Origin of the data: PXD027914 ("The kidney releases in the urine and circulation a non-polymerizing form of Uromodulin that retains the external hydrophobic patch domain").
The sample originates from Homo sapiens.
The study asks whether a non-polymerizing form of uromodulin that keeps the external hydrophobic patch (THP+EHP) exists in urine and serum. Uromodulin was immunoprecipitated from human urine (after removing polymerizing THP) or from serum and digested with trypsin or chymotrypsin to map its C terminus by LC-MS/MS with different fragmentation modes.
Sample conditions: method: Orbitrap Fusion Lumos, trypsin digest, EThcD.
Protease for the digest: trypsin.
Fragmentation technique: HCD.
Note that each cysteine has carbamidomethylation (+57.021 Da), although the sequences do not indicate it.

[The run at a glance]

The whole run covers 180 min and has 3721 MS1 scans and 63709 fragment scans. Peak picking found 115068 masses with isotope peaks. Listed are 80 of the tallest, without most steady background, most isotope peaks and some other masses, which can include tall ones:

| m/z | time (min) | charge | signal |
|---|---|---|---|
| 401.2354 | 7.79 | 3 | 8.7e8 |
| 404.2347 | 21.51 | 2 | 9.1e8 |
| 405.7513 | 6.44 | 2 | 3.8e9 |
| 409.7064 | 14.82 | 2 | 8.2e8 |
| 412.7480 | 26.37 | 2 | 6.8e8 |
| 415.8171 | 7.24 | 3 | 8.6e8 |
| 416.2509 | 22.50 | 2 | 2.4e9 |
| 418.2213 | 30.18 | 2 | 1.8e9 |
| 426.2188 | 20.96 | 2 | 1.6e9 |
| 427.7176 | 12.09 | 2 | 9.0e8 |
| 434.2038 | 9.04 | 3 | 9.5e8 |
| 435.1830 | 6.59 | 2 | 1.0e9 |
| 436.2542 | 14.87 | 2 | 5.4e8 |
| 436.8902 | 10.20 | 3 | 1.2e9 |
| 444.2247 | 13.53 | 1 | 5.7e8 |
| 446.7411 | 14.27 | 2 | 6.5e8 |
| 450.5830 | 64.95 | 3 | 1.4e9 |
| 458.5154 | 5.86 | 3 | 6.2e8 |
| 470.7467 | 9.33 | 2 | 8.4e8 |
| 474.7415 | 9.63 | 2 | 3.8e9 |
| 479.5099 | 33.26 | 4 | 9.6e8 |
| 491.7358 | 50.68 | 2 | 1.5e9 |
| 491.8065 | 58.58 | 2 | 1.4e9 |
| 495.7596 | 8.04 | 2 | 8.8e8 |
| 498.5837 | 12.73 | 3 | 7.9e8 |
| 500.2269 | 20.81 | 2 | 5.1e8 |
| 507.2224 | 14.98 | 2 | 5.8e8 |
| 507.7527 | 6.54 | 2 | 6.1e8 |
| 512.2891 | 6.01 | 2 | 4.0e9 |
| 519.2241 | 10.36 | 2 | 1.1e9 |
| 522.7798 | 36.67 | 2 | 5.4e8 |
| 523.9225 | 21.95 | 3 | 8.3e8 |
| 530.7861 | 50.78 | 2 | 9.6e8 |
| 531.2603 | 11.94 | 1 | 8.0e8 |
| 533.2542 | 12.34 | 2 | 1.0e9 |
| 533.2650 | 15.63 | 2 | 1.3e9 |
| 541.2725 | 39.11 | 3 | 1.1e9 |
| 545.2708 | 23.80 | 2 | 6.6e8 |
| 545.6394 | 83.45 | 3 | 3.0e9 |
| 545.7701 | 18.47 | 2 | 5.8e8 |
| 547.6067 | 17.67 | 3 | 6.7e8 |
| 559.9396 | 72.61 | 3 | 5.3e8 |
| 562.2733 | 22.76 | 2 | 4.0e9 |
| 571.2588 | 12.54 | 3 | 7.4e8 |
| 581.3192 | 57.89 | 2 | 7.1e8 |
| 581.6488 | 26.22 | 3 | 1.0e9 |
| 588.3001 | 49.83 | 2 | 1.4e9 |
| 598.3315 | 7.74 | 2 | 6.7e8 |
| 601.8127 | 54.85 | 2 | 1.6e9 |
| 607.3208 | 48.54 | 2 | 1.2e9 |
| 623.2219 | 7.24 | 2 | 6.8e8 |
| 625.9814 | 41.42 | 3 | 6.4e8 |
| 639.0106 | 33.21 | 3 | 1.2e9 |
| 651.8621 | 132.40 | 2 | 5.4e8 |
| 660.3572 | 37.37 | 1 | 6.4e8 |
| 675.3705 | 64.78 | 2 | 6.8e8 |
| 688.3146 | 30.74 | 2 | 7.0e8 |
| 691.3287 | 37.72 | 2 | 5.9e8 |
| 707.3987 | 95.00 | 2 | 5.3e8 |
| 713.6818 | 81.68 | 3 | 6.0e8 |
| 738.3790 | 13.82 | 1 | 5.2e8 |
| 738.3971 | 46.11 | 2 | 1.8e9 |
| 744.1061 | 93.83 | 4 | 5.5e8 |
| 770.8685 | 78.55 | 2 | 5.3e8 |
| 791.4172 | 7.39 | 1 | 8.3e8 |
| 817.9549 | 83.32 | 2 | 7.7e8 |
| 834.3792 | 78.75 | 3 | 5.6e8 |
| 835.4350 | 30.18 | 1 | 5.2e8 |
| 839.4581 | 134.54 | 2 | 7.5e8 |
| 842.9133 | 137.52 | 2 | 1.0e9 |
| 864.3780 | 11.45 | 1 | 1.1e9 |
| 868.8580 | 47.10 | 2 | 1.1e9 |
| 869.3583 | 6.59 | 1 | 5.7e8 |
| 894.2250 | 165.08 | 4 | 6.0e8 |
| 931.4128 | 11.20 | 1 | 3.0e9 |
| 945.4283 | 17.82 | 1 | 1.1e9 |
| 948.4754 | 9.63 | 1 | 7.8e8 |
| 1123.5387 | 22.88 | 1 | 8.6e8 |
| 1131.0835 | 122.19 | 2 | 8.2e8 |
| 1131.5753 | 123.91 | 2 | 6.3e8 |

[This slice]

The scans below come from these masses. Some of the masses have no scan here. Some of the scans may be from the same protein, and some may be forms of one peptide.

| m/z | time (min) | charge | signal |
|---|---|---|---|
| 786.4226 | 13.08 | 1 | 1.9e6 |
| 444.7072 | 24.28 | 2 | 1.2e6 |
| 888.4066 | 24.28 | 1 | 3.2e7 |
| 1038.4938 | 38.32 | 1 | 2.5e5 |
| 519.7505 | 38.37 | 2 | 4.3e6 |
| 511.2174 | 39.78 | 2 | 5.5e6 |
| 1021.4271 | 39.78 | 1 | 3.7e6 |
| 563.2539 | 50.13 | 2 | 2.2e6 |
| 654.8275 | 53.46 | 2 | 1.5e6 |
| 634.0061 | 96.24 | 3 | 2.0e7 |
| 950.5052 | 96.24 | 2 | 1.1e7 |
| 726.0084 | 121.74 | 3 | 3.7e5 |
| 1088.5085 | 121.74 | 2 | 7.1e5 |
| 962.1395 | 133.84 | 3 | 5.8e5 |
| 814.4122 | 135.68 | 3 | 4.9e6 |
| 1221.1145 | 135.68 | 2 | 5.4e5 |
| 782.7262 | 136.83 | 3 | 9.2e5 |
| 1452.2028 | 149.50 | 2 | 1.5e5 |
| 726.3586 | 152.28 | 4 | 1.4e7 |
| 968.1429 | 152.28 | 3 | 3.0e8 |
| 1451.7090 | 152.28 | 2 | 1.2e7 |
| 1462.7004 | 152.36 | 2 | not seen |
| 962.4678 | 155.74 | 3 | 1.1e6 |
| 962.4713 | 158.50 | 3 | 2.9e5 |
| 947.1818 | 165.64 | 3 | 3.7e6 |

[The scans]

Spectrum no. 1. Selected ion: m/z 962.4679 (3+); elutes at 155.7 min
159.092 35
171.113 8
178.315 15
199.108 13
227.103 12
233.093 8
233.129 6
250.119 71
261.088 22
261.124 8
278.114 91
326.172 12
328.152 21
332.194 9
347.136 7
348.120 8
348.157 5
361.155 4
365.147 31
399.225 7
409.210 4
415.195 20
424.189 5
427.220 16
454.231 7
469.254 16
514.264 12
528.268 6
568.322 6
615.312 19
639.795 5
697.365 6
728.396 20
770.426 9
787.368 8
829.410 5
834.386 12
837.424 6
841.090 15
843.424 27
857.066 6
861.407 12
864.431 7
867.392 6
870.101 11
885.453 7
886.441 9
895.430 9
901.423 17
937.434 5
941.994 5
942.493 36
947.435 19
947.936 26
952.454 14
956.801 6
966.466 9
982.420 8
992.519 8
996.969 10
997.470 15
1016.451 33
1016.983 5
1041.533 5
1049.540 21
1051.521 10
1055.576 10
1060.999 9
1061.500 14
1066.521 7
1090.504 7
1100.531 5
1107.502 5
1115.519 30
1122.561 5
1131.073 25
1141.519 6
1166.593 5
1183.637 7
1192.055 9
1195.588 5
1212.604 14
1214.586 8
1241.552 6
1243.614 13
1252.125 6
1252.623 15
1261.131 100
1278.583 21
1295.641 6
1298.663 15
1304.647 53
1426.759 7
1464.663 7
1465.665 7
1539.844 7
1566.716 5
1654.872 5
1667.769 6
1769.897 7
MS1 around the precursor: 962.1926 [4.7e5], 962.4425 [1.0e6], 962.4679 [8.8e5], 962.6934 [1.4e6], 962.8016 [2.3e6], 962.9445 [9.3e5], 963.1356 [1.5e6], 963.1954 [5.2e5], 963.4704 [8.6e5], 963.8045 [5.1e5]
Peaks accounted for: 415.195 (y4), 514.264 (y5 +V), 615.312 (y6 +T), 728.396 (y7 +L), 843.424 (y8 +D), 942.493 (y9 +V), 1055.576 (y10 +I), 1183.637 (y11 +Q), 1298.663 (y12 +D), 1426.759 (y13 +K), 1539.844 (y14 +L), 770.426 (y14^2+), 1654.872 (y15 +D), 1769.897 (y16 +D), 885.453 (y16^2+), 941.994 (y17^2+ +I), 992.519 (y18^2+ +T), 1049.540 (y19^2+ +N), 1131.073 (y20^2+ +Y), 1212.604 (y21^2+ +Y), 1261.131 (y22^2+ +P), 841.090 (y22^3+), 1304.647 (y23^2+ +S), 870.101 (y23^3+), 278.114 (b2 +NY), 365.147 (b3 +S), 227.103 (y2-17), 1122.561 (y20-17^2+), 1252.125 (y22-18^2+), 1252.623 (y22-17^2+), 1295.641 (y23-18^2+), 261.088 (b2-17), 347.136 (b3-18), 348.120 (b3-17), 250.119 (a2), 956.801 (precursor-17^3+), 233.129 (int PY-28), 261.124 (int PY), 348.157 (int YSP), 424.189 (int PYY)
Interpretation: NYSPYYNTIDDLKDQIVDLTVGNN[Ammonia-loss]K
Assignment confidence: favoured
Also possible: NYSPYYNTIDDLKDQIVDLTVGN[Ammonia-loss]NK - outside chance
These differ only in where the modification sits.
Protein: Keratin, type I cytoskeletal 9 (KRT9, P35527) (or a close relative), a common contaminant, if the peptide is right

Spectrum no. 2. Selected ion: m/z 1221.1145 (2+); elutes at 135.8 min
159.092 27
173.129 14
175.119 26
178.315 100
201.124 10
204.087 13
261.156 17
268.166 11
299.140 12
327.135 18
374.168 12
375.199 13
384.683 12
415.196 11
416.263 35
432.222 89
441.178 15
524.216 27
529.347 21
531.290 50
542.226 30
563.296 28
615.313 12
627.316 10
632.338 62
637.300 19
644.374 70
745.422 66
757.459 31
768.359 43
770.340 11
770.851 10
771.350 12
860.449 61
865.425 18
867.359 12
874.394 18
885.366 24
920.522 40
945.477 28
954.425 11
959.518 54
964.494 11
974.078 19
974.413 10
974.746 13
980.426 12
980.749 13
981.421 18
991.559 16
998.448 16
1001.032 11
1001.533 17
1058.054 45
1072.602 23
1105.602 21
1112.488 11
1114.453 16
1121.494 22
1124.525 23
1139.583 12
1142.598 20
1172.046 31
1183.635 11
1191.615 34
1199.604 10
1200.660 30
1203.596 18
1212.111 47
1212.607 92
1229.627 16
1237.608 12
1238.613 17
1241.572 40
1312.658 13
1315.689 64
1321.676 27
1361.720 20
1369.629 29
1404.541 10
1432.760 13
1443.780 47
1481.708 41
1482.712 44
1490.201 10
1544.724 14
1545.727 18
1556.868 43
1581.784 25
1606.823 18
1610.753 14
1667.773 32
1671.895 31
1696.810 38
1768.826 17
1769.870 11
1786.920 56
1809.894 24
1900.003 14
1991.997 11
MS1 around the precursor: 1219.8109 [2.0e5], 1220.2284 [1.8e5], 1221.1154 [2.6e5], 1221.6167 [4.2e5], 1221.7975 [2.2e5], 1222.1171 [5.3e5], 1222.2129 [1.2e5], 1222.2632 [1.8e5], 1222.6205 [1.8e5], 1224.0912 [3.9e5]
Peaks accounted for: 261.156 (y2 +NK), 375.199 (y3 +N), 432.222 (y4 +G), 531.290 (y5 +V), 632.338 (y6 +T), 745.422 (y7 +L), 860.449 (y8 +D), 959.518 (y9 +V), 1072.602 (y10 +I), 1200.660 (y11 +Q), 1315.689 (y12 +D), 1443.780 (y13 +K), 1556.868 (y14 +L), 1671.895 (y15 +D), 1786.920 (y16 +D), 1900.003 (y17 +I), 1001.032 (y18^2+ +T), 1058.054 (y19^2+ +N), 1139.583 (y20^2+ +Y), 327.135 (b2 +YY), 441.178 (b3 +N), 542.226 (b4 +T), 770.340 (b6 +ID), 885.366 (b7 +D), 998.448 (b8 +L), 1241.572 (b10 +KD), 1369.629 (b11 +Q), 1482.712 (b12 +I), 1581.784 (b13 +V), 1696.810 (b14 +D), 1809.894 (b15 +L), 415.196 (y4-17), 615.313 (y6-17), 1183.635 (y11-17), 524.216 (b4-18), 637.300 (b5-18), 867.359 (b7-18), 981.421 (b8-17), 1991.997 (b17-18), 299.140 (a2), 1212.111 (precursor-18^2+), 1212.607 (precursor-17^2+), 173.129 (int TV-28), 201.124 (int TV), 1001.533 (y18^2+ iso1)
Interpretation: YYNTIDDLKDQIVDLTVGNNK
Assignment confidence: secure
Also possible: none found
Protein: Keratin, type I cytoskeletal 9 (KRT9, P35527) (or a close relative), a common contaminant

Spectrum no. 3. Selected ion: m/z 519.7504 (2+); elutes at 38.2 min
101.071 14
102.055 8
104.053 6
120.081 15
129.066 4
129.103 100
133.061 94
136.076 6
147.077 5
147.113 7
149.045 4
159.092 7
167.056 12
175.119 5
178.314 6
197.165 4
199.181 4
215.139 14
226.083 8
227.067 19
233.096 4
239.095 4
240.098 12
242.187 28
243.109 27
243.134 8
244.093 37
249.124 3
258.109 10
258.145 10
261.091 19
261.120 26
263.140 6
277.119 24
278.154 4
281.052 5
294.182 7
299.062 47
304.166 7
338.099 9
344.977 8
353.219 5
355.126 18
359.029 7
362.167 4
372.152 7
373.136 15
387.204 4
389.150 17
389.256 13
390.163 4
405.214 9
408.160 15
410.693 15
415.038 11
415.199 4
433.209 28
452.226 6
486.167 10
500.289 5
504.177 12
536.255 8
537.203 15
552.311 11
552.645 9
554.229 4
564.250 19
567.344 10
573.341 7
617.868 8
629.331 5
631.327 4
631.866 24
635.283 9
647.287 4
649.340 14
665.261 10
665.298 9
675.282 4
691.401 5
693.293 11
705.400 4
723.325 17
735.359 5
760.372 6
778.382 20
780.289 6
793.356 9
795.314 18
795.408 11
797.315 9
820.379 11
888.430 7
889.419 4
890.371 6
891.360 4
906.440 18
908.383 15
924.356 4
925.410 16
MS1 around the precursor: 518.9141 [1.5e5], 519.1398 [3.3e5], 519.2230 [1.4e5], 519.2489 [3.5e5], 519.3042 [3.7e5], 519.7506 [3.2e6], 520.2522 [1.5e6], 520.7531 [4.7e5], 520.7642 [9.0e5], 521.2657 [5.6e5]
Peaks accounted for: 133.061 (y1 +N), 261.120 (y2 +Q), 390.163 (y3 +E), 797.315 (y6 +FEM), 925.410 (y7 +K), 242.187 (b2 +IK), 389.256 (b3 +F), 649.340 (b5 +EM), 778.382 (b6 +E), 906.440 (b7 +Q), 243.109 (y2-18), 244.093 (y2-17), 372.152 (y3-18), 373.136 (y3-17), 504.177 (y4-17), 780.289 (y6-17), 908.383 (y7-17), 500.289 (b4-18), 631.327 (b5-18), 760.372 (b6-18), 888.430 (b7-18), 889.419 (b7-17), 387.204 (int KFE-18), 389.150 (int MEQ), 405.214 (int KFE), 408.160 (int FEM), 536.255 (int KFEM), 537.203 (int FEME), 101.071 (immonium Q), 102.055 (immonium E), 104.053 (immonium M), 120.081 (immonium F)
Interpretation: IKFEMEQN
Assignment confidence: secure
Also possible: none found
Protein: Keratin, type I cytoskeletal 9 (KRT9, P35527) (or a close relative), a common contaminant

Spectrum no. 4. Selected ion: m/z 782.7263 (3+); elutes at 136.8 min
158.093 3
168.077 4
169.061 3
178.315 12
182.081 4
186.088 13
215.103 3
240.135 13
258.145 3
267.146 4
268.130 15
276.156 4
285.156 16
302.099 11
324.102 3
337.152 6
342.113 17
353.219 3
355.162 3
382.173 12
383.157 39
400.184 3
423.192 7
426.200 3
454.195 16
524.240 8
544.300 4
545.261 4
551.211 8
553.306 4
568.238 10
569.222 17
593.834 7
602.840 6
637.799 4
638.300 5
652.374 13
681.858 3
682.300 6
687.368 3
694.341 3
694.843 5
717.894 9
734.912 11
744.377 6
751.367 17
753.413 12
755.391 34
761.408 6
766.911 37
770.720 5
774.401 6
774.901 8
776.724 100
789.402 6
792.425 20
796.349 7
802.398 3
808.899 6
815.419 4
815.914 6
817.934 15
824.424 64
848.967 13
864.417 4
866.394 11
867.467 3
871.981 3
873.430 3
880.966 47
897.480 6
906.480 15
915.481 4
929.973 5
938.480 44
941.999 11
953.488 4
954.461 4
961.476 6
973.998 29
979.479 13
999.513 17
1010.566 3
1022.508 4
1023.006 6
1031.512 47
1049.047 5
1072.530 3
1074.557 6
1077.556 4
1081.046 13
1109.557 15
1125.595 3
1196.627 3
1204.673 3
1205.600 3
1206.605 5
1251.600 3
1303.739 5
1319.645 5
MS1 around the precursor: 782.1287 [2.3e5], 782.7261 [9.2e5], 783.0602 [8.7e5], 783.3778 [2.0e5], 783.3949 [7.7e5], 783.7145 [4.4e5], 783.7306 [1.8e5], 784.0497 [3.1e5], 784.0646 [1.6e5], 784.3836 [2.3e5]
Peaks accounted for: 276.156 (y2 +EK), 423.192 (y3 +M[Oxidation]), 524.240 (y4 +T), 751.367 (y6 +NL), 866.394 (y7 +D), 979.479 (y8 +L), 1206.605 (y10 +QV), 681.858 (y11^2+ +R), 766.911 (y13^2+ +GL), 824.424 (y14^2+ +N[Deamidated]), 880.966 (y15^2+ +I), 938.480 (y16^2+ +D), 973.998 (y17^2+ +A), 1031.512 (y18^2+ +D), 1081.046 (y19^2+ +V), 1109.557 (y20^2+ +G), 186.088 (b2 +QG), 285.156 (b3 +V), 400.184 (b4 +D), 258.145 (y2-18), 687.368 (y6-64), 802.398 (y7-64), 915.481 (y8-64), 961.476 (y8-18), 734.912 (y13-64^2+), 792.425 (y14-64^2+), 815.419 (y14-18^2+), 815.914 (y14-17^2+), 848.967 (y15-64^2+), 906.480 (y16-64^2+), 929.973 (y16-17^2+), 941.999 (y17-64^2+), 999.513 (y18-64^2+), 1022.508 (y18-18^2+), 1023.006 (y18-17^2+), 1049.047 (y19-64^2+), 1072.530 (y19-17^2+), 1077.556 (y20-64^2+), 168.077 (b2-18), 169.061 (b2-17), 267.146 (b3-18), 268.130 (b3-17), 382.173 (b4-18), 383.157 (b4-17), 454.195 (b5-17), 568.238 (b6-18), 569.222 (b6-17), 682.300 (b7-17), 796.349 (b8-18), 1251.600 (b12-17), 789.402 (b15-18^2+), 953.488 (b18-18^2+), 158.093 (a2), 776.724 (precursor-18^3+), 215.103 (int VD), 302.099 (int DAD)
Interpretation: QGVDADIN[Deamidated]GLRQVLDNLTM[Oxidation]EK
Assignment confidence: secure
Also possible: none found
Protein: Keratin, type I cytoskeletal 9 (KRT9, P35527) (or a close relative), a common contaminant

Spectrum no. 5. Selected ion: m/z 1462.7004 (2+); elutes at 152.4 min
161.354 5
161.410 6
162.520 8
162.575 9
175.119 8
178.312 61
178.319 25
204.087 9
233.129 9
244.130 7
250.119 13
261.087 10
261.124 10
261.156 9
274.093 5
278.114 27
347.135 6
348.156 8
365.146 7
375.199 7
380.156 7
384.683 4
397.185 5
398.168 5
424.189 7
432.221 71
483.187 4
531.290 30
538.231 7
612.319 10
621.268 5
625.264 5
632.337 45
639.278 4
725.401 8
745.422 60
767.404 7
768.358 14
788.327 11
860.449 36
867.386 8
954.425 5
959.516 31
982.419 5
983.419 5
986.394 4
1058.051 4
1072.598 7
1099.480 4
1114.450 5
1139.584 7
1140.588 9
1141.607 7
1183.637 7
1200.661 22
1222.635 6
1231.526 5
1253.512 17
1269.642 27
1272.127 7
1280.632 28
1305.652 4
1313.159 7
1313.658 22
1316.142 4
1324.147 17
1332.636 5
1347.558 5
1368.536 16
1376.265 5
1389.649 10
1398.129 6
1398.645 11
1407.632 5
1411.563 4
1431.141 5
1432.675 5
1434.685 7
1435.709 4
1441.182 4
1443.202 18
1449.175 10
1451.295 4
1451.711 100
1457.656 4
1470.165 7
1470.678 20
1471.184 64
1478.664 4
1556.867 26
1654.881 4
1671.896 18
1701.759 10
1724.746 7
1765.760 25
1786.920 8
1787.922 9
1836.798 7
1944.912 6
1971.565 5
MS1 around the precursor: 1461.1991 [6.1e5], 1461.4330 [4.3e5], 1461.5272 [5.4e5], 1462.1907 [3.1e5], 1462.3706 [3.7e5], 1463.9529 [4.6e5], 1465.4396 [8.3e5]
Compared with scan 2, this peptide measures about 483.17 Da heavier. The peaks in common include that scan's y6, y7, y8, y9, y10, y11, y14 and y15. Moved by the same mass: that scan's b6 to 1253.512 (b10 here), b7 to 1368.536 (b11 here), b10 to 1724.746 (b14 here).
Peaks accounted for: 261.156 (y2 +NK), 375.199 (y3 +N), 432.221 (y4 +G), 531.290 (y5 +V), 632.337 (y6 +T), 745.422 (y7 +L), 860.449 (y8 +D), 959.516 (y9 +V), 1072.598 (y10 +I), 1200.661 (y11 +Q), 1556.867 (y14 +LKD), 1671.896 (y15 +D), 1280.632 (y22^2+), 1324.147 (y23^2+ +S), 278.114 (b2 +NY), 365.146 (b3 +S), 625.264 (b5 +PY), 788.327 (b6 +Y), 1253.512 (b10), 1368.536 (b11 +D), 1724.746 (b14 +LKD), 1332.636 (b23^2+), 1389.649 (b24^2+ +N), 244.130 (y2-17), 1183.637 (y11-17), 1654.881 (y15-17), 1272.127 (y22-17^2+), 261.087 (b2-17), 347.135 (b3-18), 986.394 (b8-17), 1099.480 (b9-17), 250.119 (a2), 233.129 (int PY-28), 261.124 (int PY), 348.156 (int YSP), 424.189 (int PYY), 538.231 (int PYYN), 639.278 (int PYYNT)
Interpretation: NYSPYYNTIDDLKDQIVDLTVGNNK + a sodium ion in place of a proton (+21.982 Da) (site open)
Assignment confidence: probable
Also possible: none found
Protein: Keratin, type I cytoskeletal 9 (KRT9, P35527) (or a close relative), a common contaminant

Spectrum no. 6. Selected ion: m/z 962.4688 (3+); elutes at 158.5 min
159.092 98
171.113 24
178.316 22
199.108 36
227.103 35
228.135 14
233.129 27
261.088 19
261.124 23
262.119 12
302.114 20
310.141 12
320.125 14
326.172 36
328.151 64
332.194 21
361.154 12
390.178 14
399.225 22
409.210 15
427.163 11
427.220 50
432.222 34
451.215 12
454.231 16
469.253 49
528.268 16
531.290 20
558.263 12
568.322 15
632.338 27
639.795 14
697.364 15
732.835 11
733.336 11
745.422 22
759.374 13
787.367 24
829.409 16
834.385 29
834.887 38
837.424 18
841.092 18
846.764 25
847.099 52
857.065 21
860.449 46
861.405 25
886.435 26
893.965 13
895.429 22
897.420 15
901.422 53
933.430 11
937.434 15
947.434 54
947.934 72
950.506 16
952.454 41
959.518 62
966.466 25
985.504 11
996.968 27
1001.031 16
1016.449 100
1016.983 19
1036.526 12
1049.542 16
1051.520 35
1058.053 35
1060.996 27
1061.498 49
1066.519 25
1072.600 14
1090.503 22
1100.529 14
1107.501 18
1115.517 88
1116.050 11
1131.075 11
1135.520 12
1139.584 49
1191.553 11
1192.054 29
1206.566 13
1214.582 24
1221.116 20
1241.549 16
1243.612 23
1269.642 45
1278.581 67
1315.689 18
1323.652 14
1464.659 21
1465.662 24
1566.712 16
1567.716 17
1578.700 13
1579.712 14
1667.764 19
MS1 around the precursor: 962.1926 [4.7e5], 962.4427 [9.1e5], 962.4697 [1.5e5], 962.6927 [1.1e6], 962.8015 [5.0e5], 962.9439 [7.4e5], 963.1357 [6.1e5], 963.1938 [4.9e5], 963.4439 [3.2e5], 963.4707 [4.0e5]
Against scan 5, this peptide measures about 39.00 Da lighter. Shared peaks include scan 5's y4, y5, y6, y7, y8, y9 and y10.
Peaks accounted for: 432.222 (y4), 531.290 (y5 +V), 632.338 (y6 +T), 745.422 (y7 +L), 860.449 (y8 +D), 959.518 (y9 +V), 1072.600 (y10 +I), 1315.689 (y12 +DQ), 893.965 (y16^2+), 950.506 (y17^2+ +I), 1001.031 (y18^2+ +T), 1058.053 (y19^2+ +N), 1139.584 (y20^2+ +Y), 1221.116 (y21^2+ +Y), 1269.642 (y22^2+ +P), 846.764 (y22^3+), 261.088 (b2 +N[Ammonia-loss]Y), 1049.542 (y19-17^2+), 1131.075 (y20-17^2+), 427.163 (b4-18), 320.125 (a3), 847.099 (y22^3+ iso1)
Interpretation: N[Ammonia-loss]YSPYYNTIDDLKDQIVDLTVGNNK
Assignment confidence: favoured
Also possible: none found
Protein: Keratin, type I cytoskeletal 9 (KRT9, P35527) (or a close relative), a common contaminant, if the peptide is right

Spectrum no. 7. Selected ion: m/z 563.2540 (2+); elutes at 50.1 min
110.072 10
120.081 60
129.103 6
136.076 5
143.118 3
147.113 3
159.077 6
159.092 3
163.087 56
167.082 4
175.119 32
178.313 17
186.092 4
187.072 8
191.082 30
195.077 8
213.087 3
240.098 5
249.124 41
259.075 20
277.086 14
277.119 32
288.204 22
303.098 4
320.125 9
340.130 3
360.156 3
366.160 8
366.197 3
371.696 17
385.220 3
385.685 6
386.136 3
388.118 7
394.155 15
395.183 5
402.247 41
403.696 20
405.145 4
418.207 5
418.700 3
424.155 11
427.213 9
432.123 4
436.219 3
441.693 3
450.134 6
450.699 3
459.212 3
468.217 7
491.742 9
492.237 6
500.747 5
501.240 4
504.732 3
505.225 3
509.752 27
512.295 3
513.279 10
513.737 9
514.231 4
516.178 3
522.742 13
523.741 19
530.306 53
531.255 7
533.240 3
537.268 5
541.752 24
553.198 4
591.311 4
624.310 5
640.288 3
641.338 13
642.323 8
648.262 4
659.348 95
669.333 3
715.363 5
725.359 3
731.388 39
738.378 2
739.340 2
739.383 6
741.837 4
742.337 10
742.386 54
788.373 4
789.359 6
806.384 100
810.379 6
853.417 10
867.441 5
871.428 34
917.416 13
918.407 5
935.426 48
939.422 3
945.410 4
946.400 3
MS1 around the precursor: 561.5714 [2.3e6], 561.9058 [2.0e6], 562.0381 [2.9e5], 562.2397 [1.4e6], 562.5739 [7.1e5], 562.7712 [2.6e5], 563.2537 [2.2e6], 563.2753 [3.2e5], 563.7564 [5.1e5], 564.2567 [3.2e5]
Peaks accounted for: 175.119 (y1 +R), 288.204 (y2 +L), 402.247 (y3 +N), 530.306 (y4 +Q), 659.348 (y5 +E), 806.384 (y6 +M[Oxidation]), 403.696 (y6^2+), 935.426 (y7 +E), 468.217 (y7^2+), 191.082 (b1 +[Carbamyl]-F), 320.125 (b2 +E), 385.220 (y3-17), 512.295 (y4-18), 513.279 (y4-17), 641.338 (y5-18), 642.323 (y5-17), 742.386 (y6-64), 788.373 (y6-18), 789.359 (y6-17), 371.696 (y6-64^2+), 395.183 (y6-17^2+), 871.428 (y7-64), 917.416 (y7-18), 918.407 (y7-17), 436.219 (y7-64^2+), 459.212 (y7-18^2+), 163.087 (a1), 531.255 (precursor-64^2+), 259.075 (int EM[Oxidation]-18), 277.086 (int EM[Oxidation]), 405.145 (int M[Oxidation]EQ), 120.081 (immonium F)
Interpretation: [Carbamyl]-FEM[Oxidation]EQNLR
Assignment confidence: favoured
Also possible: none found
Protein: Keratin, type I cytoskeletal 9 (KRT9, P35527) (or a close relative), a common contaminant, if the peptide is right

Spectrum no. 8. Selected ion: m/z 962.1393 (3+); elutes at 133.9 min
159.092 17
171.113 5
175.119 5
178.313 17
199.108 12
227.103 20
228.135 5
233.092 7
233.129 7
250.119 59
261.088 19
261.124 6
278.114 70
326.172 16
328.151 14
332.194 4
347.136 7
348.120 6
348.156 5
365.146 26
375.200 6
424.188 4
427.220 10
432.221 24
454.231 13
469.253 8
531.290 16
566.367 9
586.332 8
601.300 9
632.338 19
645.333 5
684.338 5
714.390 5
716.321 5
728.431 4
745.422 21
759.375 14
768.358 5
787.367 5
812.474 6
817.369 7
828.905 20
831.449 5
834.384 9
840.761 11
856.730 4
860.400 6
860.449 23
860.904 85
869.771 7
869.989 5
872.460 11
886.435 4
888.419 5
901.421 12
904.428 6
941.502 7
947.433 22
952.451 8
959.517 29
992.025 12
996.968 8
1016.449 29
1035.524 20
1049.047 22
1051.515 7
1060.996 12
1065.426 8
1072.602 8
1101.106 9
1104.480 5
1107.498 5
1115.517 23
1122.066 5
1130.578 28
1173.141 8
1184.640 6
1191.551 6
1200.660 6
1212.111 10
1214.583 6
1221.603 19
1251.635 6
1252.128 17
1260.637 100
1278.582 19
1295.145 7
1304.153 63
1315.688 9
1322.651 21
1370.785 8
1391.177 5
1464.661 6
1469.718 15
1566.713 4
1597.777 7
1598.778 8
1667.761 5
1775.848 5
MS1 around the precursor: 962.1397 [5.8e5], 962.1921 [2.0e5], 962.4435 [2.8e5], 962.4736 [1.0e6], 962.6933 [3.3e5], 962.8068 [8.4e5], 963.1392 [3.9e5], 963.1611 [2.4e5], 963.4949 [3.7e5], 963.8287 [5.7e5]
Peaks accounted for: 375.200 (y3 +NNK), 432.221 (y4 +G), 531.290 (y5 +V), 632.338 (y6 +T), 745.422 (y7 +L), 860.449 (y8 +D), 959.517 (y9 +V), 1072.602 (y10 +I), 1200.660 (y11 +Q), 1315.688 (y12 +D), 941.502 (y17^2+), 992.025 (y18^2+ +T), 1049.047 (y19^2+ +N), 1130.578 (y20^2+ +Y), 1212.111 (y21^2+ +Y), 1260.637 (y22^2+ +P), 840.761 (y22^3+), 1304.153 (y23^2+ +S), 869.771 (y23^3+), 278.114 (b2 +NY), 365.146 (b3 +S), 1122.066 (y20-17^2+), 1251.635 (y22-18^2+), 1252.128 (y22-17^2+), 1295.145 (y23-18^2+), 261.088 (b2-17), 347.136 (b3-18), 348.120 (b3-17), 250.119 (a2), 233.129 (int PY-28), 261.124 (int PY), 348.156 (int YSP), 424.188 (int PYY), 454.231 (int D[Dehydrated]DLK)
Interpretation: NYSPYYNTID[Dehydrated]DLKDQIVDLTVGNNK
Assignment confidence: uncertain
Also possible: NYSPYYNTIDD[Dehydrated]LKDQIVDLTVGNNK - uncertain
These differ only in where the modification sits.
Protein: Keratin, type I cytoskeletal 9 (KRT9, P35527) (or a close relative), a common contaminant

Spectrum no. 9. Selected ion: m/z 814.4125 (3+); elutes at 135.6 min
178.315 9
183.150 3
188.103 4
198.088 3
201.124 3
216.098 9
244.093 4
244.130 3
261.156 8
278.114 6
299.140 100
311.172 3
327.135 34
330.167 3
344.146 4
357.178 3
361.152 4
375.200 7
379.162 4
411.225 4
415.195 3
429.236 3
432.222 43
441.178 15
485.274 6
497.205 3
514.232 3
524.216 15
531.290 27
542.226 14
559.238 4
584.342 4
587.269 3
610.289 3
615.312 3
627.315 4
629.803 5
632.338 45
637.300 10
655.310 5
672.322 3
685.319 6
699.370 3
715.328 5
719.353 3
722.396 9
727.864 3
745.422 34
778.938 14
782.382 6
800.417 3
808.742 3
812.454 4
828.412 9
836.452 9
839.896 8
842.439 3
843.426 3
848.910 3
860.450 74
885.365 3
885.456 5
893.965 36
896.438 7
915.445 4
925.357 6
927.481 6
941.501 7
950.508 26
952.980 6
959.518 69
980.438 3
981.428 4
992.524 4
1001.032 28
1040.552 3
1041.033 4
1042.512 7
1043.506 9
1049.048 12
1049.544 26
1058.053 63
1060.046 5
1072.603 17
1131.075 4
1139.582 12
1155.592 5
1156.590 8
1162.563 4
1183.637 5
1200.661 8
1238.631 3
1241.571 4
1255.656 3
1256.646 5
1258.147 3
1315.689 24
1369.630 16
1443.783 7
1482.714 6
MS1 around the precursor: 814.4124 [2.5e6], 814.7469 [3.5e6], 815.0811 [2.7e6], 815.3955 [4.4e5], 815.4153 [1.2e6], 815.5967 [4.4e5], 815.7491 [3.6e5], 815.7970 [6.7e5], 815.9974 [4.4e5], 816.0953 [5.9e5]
Same neutral mass as scan 2, at another charge and at about the same time. Recurring here: scan 2's y9, y10, y11, y12, y13, y18^2+, y19^2+ and y20^2+.
Peaks accounted for: 261.156 (y2 +NK), 375.200 (y3 +N), 188.103 (y3^2+), 432.222 (y4 +G), 531.290 (y5 +V), 632.338 (y6 +T), 745.422 (y7 +L), 860.450 (y8 +D), 959.518 (y9 +V), 1072.603 (y10 +I), 1200.661 (y11 +Q), 1315.689 (y12 +D), 1443.783 (y13 +K), 722.396 (y13^2+), 778.938 (y14^2+ +L), 836.452 (y15^2+ +D), 893.965 (y16^2+ +D), 950.508 (y17^2+ +I), 1001.032 (y18^2+ +T), 1058.053 (y19^2+ +N), 1139.582 (y20^2+ +Y), 327.135 (b2 +YY), 441.178 (b3 +N), 542.226 (b4 +T), 655.310 (b5 +I), 885.365 (b7 +DD), 1241.571 (b10 +LKD), 1369.630 (b11 +Q), 685.319 (b11^2+), 1482.714 (b12 +I), 848.910 (b14^2+ +VD), 244.130 (y2-17), 415.195 (y4-17), 615.312 (y6-17), 842.439 (y8-18), 843.426 (y8-17), 941.501 (y9-18), 1183.637 (y11-17), 885.456 (y16-17^2+), 992.524 (y18-17^2+), 1049.048 (y19-18^2+), 1049.544 (y19-17^2+), 1131.075 (y20-17^2+), 524.216 (b4-18), 637.300 (b5-18), 980.438 (b8-18), 981.428 (b8-17), 839.896 (b14-18^2+), 896.438 (b15-18^2+), 299.140 (a2), 514.232 (a4), 627.315 (a5), 808.742 (precursor-17^3+), 198.088 (int NT-18), 201.124 (int TV), 216.098 (int NT), 244.093 (int DQ), 278.114 (int YN), 330.167 (int TID), 344.146 (int IDD), 357.178 (int DQI), 361.152 (int YNT-18), 379.162 (int YNT), 429.236 (int VDLT), 485.274 (int LKDQ)
Interpretation: YYNTIDDLKDQIVDLTVGNNK
Assignment confidence: secure
Also possible: none found
Protein: Keratin, type I cytoskeletal 9 (KRT9, P35527) (or a close relative), a common contaminant

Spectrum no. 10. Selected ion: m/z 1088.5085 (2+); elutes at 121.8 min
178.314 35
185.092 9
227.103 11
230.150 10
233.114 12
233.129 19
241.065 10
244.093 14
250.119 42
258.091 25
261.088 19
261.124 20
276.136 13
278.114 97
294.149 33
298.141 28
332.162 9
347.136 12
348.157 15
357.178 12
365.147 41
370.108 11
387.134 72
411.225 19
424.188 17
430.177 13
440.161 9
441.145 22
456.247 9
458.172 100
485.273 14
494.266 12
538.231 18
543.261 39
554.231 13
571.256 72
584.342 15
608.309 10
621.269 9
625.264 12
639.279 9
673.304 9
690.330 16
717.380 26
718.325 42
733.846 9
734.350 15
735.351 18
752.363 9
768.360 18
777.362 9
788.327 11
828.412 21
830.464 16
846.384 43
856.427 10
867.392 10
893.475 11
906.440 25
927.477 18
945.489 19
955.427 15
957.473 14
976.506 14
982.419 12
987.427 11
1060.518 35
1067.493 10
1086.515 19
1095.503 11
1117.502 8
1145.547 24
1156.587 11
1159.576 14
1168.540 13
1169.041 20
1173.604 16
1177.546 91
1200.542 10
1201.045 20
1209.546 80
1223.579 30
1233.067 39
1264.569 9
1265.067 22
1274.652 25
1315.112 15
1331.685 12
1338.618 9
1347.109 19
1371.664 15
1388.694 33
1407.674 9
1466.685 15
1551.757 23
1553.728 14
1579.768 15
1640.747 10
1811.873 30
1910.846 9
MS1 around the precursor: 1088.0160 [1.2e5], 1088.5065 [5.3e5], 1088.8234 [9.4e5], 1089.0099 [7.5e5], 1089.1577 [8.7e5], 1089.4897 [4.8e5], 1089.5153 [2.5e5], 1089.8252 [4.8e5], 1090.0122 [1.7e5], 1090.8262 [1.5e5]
Against scan 5, this peptide measures about 748.38 Da lighter. The peaks in common include that scan's b2, b3, b5 and b6. Moved by the same mass, divided by the ion's charge: scan 5's y22^2+ to 906.440 (y15^2+ here).
Peaks accounted for: 233.114 (y2 +VD), 717.380 (y6), 830.464 (y7 +L), 945.489 (y8 +D), 1060.518 (y9 +D), 1173.604 (y10 +I), 1274.652 (y11 +T), 1388.694 (y12 +N), 1551.757 (y13 +Y), 1811.873 (y15 +PY), 906.440 (y15^2+), 278.114 (b2 +NY), 365.147 (b3 +S), 625.264 (b5 +PY), 788.327 (b6 +Y), 456.247 (y4-18), 927.477 (y8-18), 1156.587 (y10-17), 1371.664 (y12-17), 261.088 (b2-17), 347.136 (b3-18), 250.119 (a2), 348.157 (int YSP), 357.178 (int DQI), 424.188 (int PYY), 485.273 (int LKDQ), 538.231 (int PYYN), 639.279 (int PYYNT), 752.363 (int PYYNTI)
Interpretation: NYSPYYNTIDDLKDQIVD
Assignment confidence: secure
Also possible: none found
Protein: Keratin, type I cytoskeletal 9 (KRT9, P35527) (or a close relative), a common contaminant

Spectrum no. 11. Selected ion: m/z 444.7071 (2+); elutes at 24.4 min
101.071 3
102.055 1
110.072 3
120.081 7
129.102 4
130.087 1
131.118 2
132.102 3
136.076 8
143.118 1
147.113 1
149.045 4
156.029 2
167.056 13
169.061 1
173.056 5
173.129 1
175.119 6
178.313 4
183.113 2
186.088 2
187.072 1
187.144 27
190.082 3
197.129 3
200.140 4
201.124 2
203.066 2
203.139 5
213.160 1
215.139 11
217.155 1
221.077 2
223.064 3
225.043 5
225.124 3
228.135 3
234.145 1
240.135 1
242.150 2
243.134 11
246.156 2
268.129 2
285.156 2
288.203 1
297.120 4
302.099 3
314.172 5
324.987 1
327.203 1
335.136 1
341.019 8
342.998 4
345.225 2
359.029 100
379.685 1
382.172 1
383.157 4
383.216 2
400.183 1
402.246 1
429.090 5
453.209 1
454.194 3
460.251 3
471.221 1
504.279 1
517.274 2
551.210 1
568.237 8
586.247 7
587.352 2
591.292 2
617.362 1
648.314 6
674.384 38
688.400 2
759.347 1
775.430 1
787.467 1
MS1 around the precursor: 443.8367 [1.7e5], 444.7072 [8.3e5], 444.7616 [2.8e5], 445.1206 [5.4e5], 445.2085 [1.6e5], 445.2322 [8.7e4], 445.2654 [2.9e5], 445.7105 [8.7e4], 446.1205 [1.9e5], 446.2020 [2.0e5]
Relative to scan 4, the neutral mass is about 1457.76 Da lighter. The peaks in common include scan 4's b2, b3 and b4.
Peaks accounted for: 190.082 (y2 +NG), 186.088 (b2 +QG), 285.156 (b3 +V), 400.183 (b4 +D), 471.221 (b5 +A), 586.247 (b6 +D), 173.056 (y2-17), 169.061 (b2-17), 268.129 (b3-17), 382.172 (b4-18), 383.157 (b4-17), 453.209 (b5-18), 454.194 (b5-17), 568.237 (b6-18), 101.071 (a1)
Interpretation: QGVDADING
Assignment confidence: probable
Also possible: none found
Protein: Keratin, type I cytoskeletal 9 (KRT9, P35527) (or a close relative), a common contaminant

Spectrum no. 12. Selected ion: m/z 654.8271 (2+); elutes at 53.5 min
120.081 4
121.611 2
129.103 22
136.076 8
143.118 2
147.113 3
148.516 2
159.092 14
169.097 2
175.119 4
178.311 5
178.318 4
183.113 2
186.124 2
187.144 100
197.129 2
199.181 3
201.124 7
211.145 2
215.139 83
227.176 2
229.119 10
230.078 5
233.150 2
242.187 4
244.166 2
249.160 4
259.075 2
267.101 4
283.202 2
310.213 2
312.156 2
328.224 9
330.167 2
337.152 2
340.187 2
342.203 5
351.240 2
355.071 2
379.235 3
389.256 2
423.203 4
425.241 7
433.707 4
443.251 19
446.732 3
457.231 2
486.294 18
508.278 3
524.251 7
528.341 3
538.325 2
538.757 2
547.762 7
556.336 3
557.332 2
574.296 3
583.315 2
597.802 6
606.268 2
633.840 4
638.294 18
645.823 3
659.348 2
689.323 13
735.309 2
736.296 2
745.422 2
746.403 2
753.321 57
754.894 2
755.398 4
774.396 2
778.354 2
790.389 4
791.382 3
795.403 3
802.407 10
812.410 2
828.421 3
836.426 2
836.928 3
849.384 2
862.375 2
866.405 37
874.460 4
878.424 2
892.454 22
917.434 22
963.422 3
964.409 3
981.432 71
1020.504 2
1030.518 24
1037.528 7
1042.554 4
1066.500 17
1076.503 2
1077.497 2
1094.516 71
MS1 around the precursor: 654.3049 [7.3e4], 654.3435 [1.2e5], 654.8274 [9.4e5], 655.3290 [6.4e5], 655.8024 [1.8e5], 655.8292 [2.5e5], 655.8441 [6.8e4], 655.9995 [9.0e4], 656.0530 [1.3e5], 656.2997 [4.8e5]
Peaks accounted for: 267.101 (y2 +M[Oxidation]T), 423.203 (y3 +R), 524.251 (y4 +T), 638.294 (y5 +N), 753.321 (y6 +D), 866.405 (y7 +I), 433.707 (y7^2+), 981.432 (y8 +D), 1094.516 (y9 +L), 547.762 (y9^2+), 215.139 (b2 +TL), 328.224 (b3 +L), 443.251 (b4 +D), 556.336 (b5 +I), 1042.554 (b9), 574.296 (y5-64), 689.323 (y6-64), 735.309 (y6-18), 736.296 (y6-17), 802.407 (y7-64), 849.384 (y7-17), 917.434 (y8-64), 963.422 (y8-18), 964.409 (y8-17), 1030.518 (y9-64), 1076.503 (y9-18), 1077.497 (y9-17), 538.757 (y9-18^2+), 197.129 (b2-18), 310.213 (b3-18), 425.241 (b4-18), 538.325 (b5-18), 187.144 (a2), 528.341 (a5), 645.823 (precursor-18^2+), 199.181 (int LL-28), 201.124 (int LD-28), 227.176 (int LL), 229.119 (int LD), 230.078 (int DN), 342.203 (int LLD), 457.231 (int LDID)
Interpretation: TLLDIDNTRM[Oxidation]T
Assignment confidence: secure
Also possible: none found
Protein: Keratin, type I cytoskeletal 9 (KRT9, P35527) (or a close relative), a common contaminant

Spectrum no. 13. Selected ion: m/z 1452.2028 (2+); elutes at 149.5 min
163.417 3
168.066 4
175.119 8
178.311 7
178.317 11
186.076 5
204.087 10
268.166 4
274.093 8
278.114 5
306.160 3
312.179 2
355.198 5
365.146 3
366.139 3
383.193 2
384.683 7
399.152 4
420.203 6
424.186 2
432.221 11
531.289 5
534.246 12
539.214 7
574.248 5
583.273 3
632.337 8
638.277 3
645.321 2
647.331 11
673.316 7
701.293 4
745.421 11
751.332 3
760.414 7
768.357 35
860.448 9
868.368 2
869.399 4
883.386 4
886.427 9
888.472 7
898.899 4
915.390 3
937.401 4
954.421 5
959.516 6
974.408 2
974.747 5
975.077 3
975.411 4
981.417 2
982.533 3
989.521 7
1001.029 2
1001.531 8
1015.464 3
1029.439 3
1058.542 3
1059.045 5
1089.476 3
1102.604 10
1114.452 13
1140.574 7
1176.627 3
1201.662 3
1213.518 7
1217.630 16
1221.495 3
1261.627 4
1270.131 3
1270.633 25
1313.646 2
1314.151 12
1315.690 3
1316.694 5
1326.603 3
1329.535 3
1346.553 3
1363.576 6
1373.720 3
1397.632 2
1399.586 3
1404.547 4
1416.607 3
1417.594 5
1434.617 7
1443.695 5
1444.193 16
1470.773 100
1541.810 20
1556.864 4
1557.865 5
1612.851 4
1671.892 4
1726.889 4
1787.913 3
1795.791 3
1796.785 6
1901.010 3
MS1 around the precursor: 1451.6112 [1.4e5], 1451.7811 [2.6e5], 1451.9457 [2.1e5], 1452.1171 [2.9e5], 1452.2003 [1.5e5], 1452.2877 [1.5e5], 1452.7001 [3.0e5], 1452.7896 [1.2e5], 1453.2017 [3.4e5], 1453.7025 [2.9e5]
Peaks accounted for: 432.221 (y4), 531.289 (y5 +V), 632.337 (y6 +T), 745.421 (y7 +L), 860.448 (y8 +D), 959.516 (y9 +V), 1557.865 (y14), 1787.913 (y16 +DD), 1001.531 (y18^2+ +TI), 1058.542 (y19^2+ +N), 1270.131 (y22^2+ +PYY), 1313.646 (y23^2+ +S), 278.114 (b2 +NY), 365.146 (b3 +S), 1346.553 (b11), 1261.627 (y22-17^2+), 1213.518 (b10-18), 1329.535 (b11-17), 1443.695 (precursor-17^2+), 1059.045 (y19^2+ iso1), 1444.193 (precursor-17^2+ iso1)
Interpretation: NYSPYYNTIDDLKDQ[Deamidated]IVDLTVGNNK
Assignment confidence: uncertain
Also possible: NYSPYYN[Deamidated]TIDDLKDQIVDLTVGNNK - uncertain
These differ only in where the modification sits.
Protein: Keratin, type I cytoskeletal 9 (KRT9, P35527) (or a close relative), a common contaminant

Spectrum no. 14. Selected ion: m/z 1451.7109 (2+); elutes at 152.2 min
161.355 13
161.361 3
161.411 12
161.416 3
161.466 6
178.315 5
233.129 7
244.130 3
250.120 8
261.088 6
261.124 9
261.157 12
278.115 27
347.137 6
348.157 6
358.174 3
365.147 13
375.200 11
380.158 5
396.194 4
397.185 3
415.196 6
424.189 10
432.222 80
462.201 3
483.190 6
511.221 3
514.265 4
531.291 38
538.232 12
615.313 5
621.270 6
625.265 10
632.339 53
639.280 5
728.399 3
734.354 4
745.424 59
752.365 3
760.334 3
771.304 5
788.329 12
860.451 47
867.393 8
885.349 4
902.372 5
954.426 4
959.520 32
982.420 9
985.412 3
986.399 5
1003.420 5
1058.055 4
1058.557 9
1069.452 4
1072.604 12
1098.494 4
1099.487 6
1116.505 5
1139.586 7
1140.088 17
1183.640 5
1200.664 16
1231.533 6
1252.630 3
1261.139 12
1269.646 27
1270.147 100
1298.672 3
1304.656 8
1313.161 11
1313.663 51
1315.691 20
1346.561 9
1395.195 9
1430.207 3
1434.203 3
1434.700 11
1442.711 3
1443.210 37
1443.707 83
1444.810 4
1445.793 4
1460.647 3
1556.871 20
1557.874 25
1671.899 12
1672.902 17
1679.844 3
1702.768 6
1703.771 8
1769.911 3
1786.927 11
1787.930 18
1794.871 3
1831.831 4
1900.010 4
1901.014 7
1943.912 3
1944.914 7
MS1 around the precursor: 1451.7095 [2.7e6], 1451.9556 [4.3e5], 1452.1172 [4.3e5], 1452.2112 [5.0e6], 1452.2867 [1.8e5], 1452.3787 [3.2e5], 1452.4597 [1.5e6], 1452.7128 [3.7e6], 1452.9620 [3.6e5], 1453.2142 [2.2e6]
Against scan 5, the neutral mass is about 21.98 Da lighter. The peaks in common include scan 5's y6, y7, y8, y9, y10, y11, y14 and y15. Shifted by that mass, divided by the ion's charge: scan 5's b10 to 1231.533, b11 to 1346.561, b14 to 1702.768, y22^2+ to 1269.646, y23^2+ to 1313.161.
Peaks accounted for: 261.157 (y2 +NK), 375.200 (y3 +N), 432.222 (y4 +G), 531.291 (y5 +V), 632.339 (y6 +T), 745.424 (y7 +L), 860.451 (y8 +D), 959.520 (y9 +V), 1072.604 (y10 +I), 1200.664 (y11 +Q), 1315.691 (y12 +D), 1556.871 (y14 +LK), 1671.899 (y15 +D), 1786.927 (y16 +D), 1900.010 (y17 +I), 1058.055 (y19^2+ +NT), 1139.586 (y20^2+ +Y), 1269.646 (y22^2+ +PY), 1313.161 (y23^2+ +S), 278.115 (b2 +NY), 365.147 (b3 +S), 462.201 (b4 +P), 625.265 (b5 +Y), 788.329 (b6 +Y), 902.372 (b7 +N), 1003.420 (b8 +T), 1116.505 (b9 +I), 1231.533 (b10 +D), 1346.561 (b11 +D), 1702.768 (b14 +LKD), 1943.912 (b16 +QI), 244.130 (y2-17), 358.174 (y3-17), 415.196 (y4-17), 514.265 (y5-17), 615.313 (y6-17), 728.399 (y7-17), 1183.640 (y11-17), 1298.672 (y12-17), 1769.911 (y16-17), 1261.139 (y22-17^2+), 1304.656 (y23-17^2+), 261.088 (b2-17), 347.137 (b3-18), 771.304 (b6-17), 885.349 (b7-17), 985.412 (b8-18), 986.399 (b8-17), 1098.494 (b9-18), 1099.487 (b9-17), 250.120 (a2), 760.334 (a6), 1442.711 (precursor-18^2+), 1443.210 (precursor-17^2+), 233.129 (int PY-28), 261.124 (int PY), 348.157 (int YSP), 424.189 (int PYY), 511.221 (int YSPY), 538.232 (int PYYN), 639.280 (int PYYNT), 752.365 (int PYYNTI), 1058.557 (y19^2+ iso1), 1140.088 (y20^2+ iso1), 1443.707 (precursor-17^2+ iso1), 1557.874 (y14 iso1), 1672.902 (y15 iso1), 1703.771 (b14 iso1), 1787.930 (y16 iso1), 1901.014 (y17 iso1), 1944.914 (b16 iso1)
Interpretation: NYSPYYNTIDDLKDQIVDLTVGNNK
Assignment confidence: secure
Also possible: none found
Protein: Keratin, type I cytoskeletal 9 (KRT9, P35527) (or a close relative), a common contaminant

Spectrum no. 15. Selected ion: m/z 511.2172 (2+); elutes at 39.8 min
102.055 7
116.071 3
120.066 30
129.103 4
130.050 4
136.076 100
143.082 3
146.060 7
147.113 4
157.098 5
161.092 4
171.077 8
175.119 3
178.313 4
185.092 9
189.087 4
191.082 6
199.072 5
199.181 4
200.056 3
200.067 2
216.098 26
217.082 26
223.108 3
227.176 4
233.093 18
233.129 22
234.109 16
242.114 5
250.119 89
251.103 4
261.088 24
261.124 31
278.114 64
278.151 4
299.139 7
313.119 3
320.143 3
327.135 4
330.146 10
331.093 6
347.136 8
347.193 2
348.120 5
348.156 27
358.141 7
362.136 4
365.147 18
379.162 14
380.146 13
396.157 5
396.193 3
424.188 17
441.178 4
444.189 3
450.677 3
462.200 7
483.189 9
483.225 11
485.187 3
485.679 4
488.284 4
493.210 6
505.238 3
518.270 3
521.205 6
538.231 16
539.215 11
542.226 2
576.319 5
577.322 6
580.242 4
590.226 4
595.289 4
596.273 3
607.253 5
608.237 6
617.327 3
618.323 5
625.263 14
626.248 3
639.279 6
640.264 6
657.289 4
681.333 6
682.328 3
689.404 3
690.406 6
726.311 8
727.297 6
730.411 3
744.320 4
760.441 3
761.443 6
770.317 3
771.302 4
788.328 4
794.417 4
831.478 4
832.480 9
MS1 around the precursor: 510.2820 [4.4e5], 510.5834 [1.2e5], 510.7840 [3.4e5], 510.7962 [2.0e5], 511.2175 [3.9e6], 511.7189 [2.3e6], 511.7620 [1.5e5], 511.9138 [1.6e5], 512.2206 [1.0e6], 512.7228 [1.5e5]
Compared with scan 10, this peptide measures about 1154.58 Da lighter. Shared peaks include scan 10's b2, b3, b5 and b6. Moved by the same mass: that scan's y11 to 120.066 (y1 here), y12 to 234.109 (y2 here), y15 to 657.289 (y5 here).
Peaks accounted for: 120.066 (y1 +T), 234.109 (y2 +N), 657.289 (y5 +PYY), 744.320 (y6 +S), 278.114 (b2 +NY), 365.147 (b3 +S), 462.200 (b4 +P), 625.263 (b5 +Y), 788.328 (b6 +Y), 102.055 (y1-18), 216.098 (y2-18), 217.082 (y2-17), 379.162 (y3-18), 380.146 (y3-17), 542.226 (y4-18), 639.279 (y5-18), 640.264 (y5-17), 726.311 (y6-18), 727.297 (y6-17), 261.088 (b2-17), 347.136 (b3-18), 348.120 (b3-17), 444.189 (b4-18), 607.253 (b5-18), 608.237 (b5-17), 770.317 (b6-18), 771.302 (b6-17), 250.119 (a2), 157.098 (int SP-28), 185.092 (int SP), 223.108 (int YS-28), 233.093 (int YS-18), 233.129 (int PY-28), 251.103 (int YS), 261.124 (int PY), 299.139 (int YY-28), 327.135 (int YY), 330.146 (int YSP-18), 348.156 (int YSP), 424.188 (int PYY), 441.178 (int YYN), 538.231 (int PYYN), 136.076 (immonium Y)
Interpretation: NYSPYYNT
Assignment confidence: secure
Also possible: none found
Protein: Keratin, type I cytoskeletal 9 (KRT9, P35527) (or a close relative), a common contaminant

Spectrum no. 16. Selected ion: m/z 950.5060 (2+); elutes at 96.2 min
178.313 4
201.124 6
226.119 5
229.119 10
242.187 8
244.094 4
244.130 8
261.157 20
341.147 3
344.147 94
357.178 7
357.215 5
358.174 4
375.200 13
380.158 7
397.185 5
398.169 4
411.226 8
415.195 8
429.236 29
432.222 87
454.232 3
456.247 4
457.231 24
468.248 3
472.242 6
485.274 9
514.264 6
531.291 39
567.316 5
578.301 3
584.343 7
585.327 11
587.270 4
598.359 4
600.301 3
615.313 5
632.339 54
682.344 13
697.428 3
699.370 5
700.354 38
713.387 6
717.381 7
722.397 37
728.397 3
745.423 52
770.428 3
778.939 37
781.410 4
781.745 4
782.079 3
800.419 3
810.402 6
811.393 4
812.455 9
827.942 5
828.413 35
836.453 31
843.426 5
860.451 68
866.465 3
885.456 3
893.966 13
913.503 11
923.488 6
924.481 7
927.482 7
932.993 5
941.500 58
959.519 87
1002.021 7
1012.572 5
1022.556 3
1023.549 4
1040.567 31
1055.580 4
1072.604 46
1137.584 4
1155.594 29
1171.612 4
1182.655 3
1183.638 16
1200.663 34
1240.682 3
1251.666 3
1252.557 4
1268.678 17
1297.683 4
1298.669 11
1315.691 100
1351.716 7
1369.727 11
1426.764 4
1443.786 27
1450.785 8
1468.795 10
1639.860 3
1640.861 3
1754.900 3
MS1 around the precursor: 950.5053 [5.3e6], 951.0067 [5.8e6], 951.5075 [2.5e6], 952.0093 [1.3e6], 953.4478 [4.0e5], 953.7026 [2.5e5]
Relative to scan 2, the neutral mass is about 541.22 Da lighter. Recurring here: scan 2's y6, y7, y8, y9, y10, y11, y12 and y13. Shifted by that mass: that scan's b6 to 229.119 (b2 here), b7 to 344.147 (b3 here), b8 to 457.231 (b4 here), b10 to 700.354 (b6 here), b11 to 828.413 (b7 here).
Peaks accounted for: 261.157 (y2 +NK), 375.200 (y3 +N), 432.222 (y4 +G), 531.291 (y5 +V), 632.339 (y6 +T), 745.423 (y7 +L), 860.451 (y8 +D), 959.519 (y9 +V), 1072.604 (y10 +I), 1200.663 (y11 +Q), 1315.691 (y12 +D), 1443.786 (y13 +K), 722.397 (y13^2+), 778.939 (y14^2+ +L), 836.453 (y15^2+ +D), 893.966 (y16^2+ +D), 229.119 (b2 +ID), 344.147 (b3 +D), 457.231 (b4 +L), 585.327 (b5 +K), 700.354 (b6 +D), 828.413 (b7 +Q), 941.500 (b8 +I), 1040.567 (b9 +V), 1155.594 (b10 +D), 578.301 (b10^2+), 1268.678 (b11 +L), 1369.727 (b12 +T), 1468.795 (b13 +V), 1639.860 (b15 +GN), 244.130 (y2-17), 358.174 (y3-17), 415.195 (y4-17), 514.264 (y5-17), 615.313 (y6-17), 728.397 (y7-17), 843.426 (y8-17), 1055.580 (y10-17), 1182.655 (y11-18), 1183.638 (y11-17), 1297.683 (y12-18), 1298.669 (y12-17), 1426.764 (y13-17), 713.387 (y13-18^2+), 770.428 (y14-17^2+), 827.942 (y15-17^2+), 885.456 (y16-17^2+), 567.316 (b5-18), 682.344 (b6-18), 810.402 (b7-18), 811.393 (b7-17), 923.488 (b8-18), 1022.556 (b9-18), 1023.549 (b9-17), 1137.584 (b10-18), 1351.716 (b12-18), 1450.785 (b13-18), 201.124 (a2), 429.236 (a4), 800.419 (a7), 913.503 (a8), 1012.572 (a9), 1240.682 (a11), 242.187 (int LK), 244.094 (int DQ), 357.178 (int DQI), 357.215 (int DLK), 456.247 (int DQIV), 472.242 (int DDLK), 485.274 (int LKDQ), 1640.861 (b15 iso1)
Interpretation: IDDLKDQIVDLTVGNNK
Assignment confidence: secure
Also possible: none found
Protein: Keratin, type I cytoskeletal 9 (KRT9, P35527) (or a close relative), a common contaminant

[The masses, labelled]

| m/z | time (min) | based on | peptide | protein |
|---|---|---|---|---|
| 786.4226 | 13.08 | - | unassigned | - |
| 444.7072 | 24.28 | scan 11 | QGVDADING | KRT9 (or a close relative), a contaminant |
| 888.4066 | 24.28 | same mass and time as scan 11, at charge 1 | QGVDADING | KRT9 (or a close relative), a contaminant |
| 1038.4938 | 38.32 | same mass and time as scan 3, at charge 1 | IKFEMEQN | KRT9 (or a close relative), a contaminant |
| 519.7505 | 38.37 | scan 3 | IKFEMEQN | KRT9 (or a close relative), a contaminant |
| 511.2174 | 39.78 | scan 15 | NYSPYYNT | KRT9 (or a close relative), a contaminant |
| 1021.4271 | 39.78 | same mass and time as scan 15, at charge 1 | NYSPYYNT | KRT9 (or a close relative), a contaminant |
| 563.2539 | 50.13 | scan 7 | [Carbamyl]-FEM[Oxidation]EQNLR (uncertain) | KRT9 (or a close relative), a contaminant, if the peptide is right |
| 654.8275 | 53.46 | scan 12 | TLLDIDNTRM[Oxidation]T | KRT9 (or a close relative), a contaminant |
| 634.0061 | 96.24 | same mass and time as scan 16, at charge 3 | IDDLKDQIVDLTVGNNK | KRT9 (or a close relative), a contaminant |
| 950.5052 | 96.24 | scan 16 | IDDLKDQIVDLTVGNNK | KRT9 (or a close relative), a contaminant |
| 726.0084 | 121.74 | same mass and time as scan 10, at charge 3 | NYSPYYNTIDDLKDQIVD | KRT9 (or a close relative), a contaminant |
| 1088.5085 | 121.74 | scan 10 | NYSPYYNTIDDLKDQIVD | KRT9 (or a close relative), a contaminant |
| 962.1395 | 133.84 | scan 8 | NYSPYYNTID[Dehydrated]DLKDQIVDLTVGNNK (site uncertain) | KRT9 (or a close relative), a contaminant |
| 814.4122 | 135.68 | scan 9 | YYNTIDDLKDQIVDLTVGNNK | KRT9 (or a close relative), a contaminant |
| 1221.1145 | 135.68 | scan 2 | YYNTIDDLKDQIVDLTVGNNK | KRT9 (or a close relative), a contaminant |
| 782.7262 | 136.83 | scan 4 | QGVDADIN[Deamidated]GLRQVLDNLTM[Oxidation]EK | KRT9 (or a close relative), a contaminant |
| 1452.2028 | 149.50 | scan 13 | NYSPYYNTIDDLKDQ[Deamidated]IVDLTVGNNK (site uncertain) | KRT9 (or a close relative), a contaminant |
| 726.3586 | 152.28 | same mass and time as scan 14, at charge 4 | NYSPYYNTIDDLKDQIVDLTVGNNK | KRT9 (or a close relative), a contaminant |
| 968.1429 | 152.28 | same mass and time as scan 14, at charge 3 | NYSPYYNTIDDLKDQIVDLTVGNNK | KRT9 (or a close relative), a contaminant |
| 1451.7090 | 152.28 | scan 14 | NYSPYYNTIDDLKDQIVDLTVGNNK | KRT9 (or a close relative), a contaminant |
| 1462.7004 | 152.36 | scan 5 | NYSPYYNTIDDLKDQIVDLTVGNNK plus a sodium ion in place of a proton (+21.982 Da), site not determined | KRT9 (or a close relative), a contaminant |
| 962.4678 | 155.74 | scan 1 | NYSPYYNTIDDLKDQIVDLTVGNN[Ammonia-loss]K (uncertain) | KRT9 (or a close relative), a contaminant, if the peptide is right |
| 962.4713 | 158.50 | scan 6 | N[Ammonia-loss]YSPYYNTIDDLKDQIVDLTVGNNK (uncertain) | KRT9 (or a close relative), a contaminant, if the peptide is right |
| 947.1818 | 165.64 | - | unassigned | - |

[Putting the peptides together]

- Scans 2, 3, 4, 5, 8, 9, 10, 11, 12, 13, 14, 15 and 16: 9 peptides of Keratin, type I cytoskeletal 9 (KRT9, P35527), a common contaminant. These scans cover residues 200-235, 241-248 and 251-271 of its 623 residues. Scans 1, 6 and 7 may belong here too.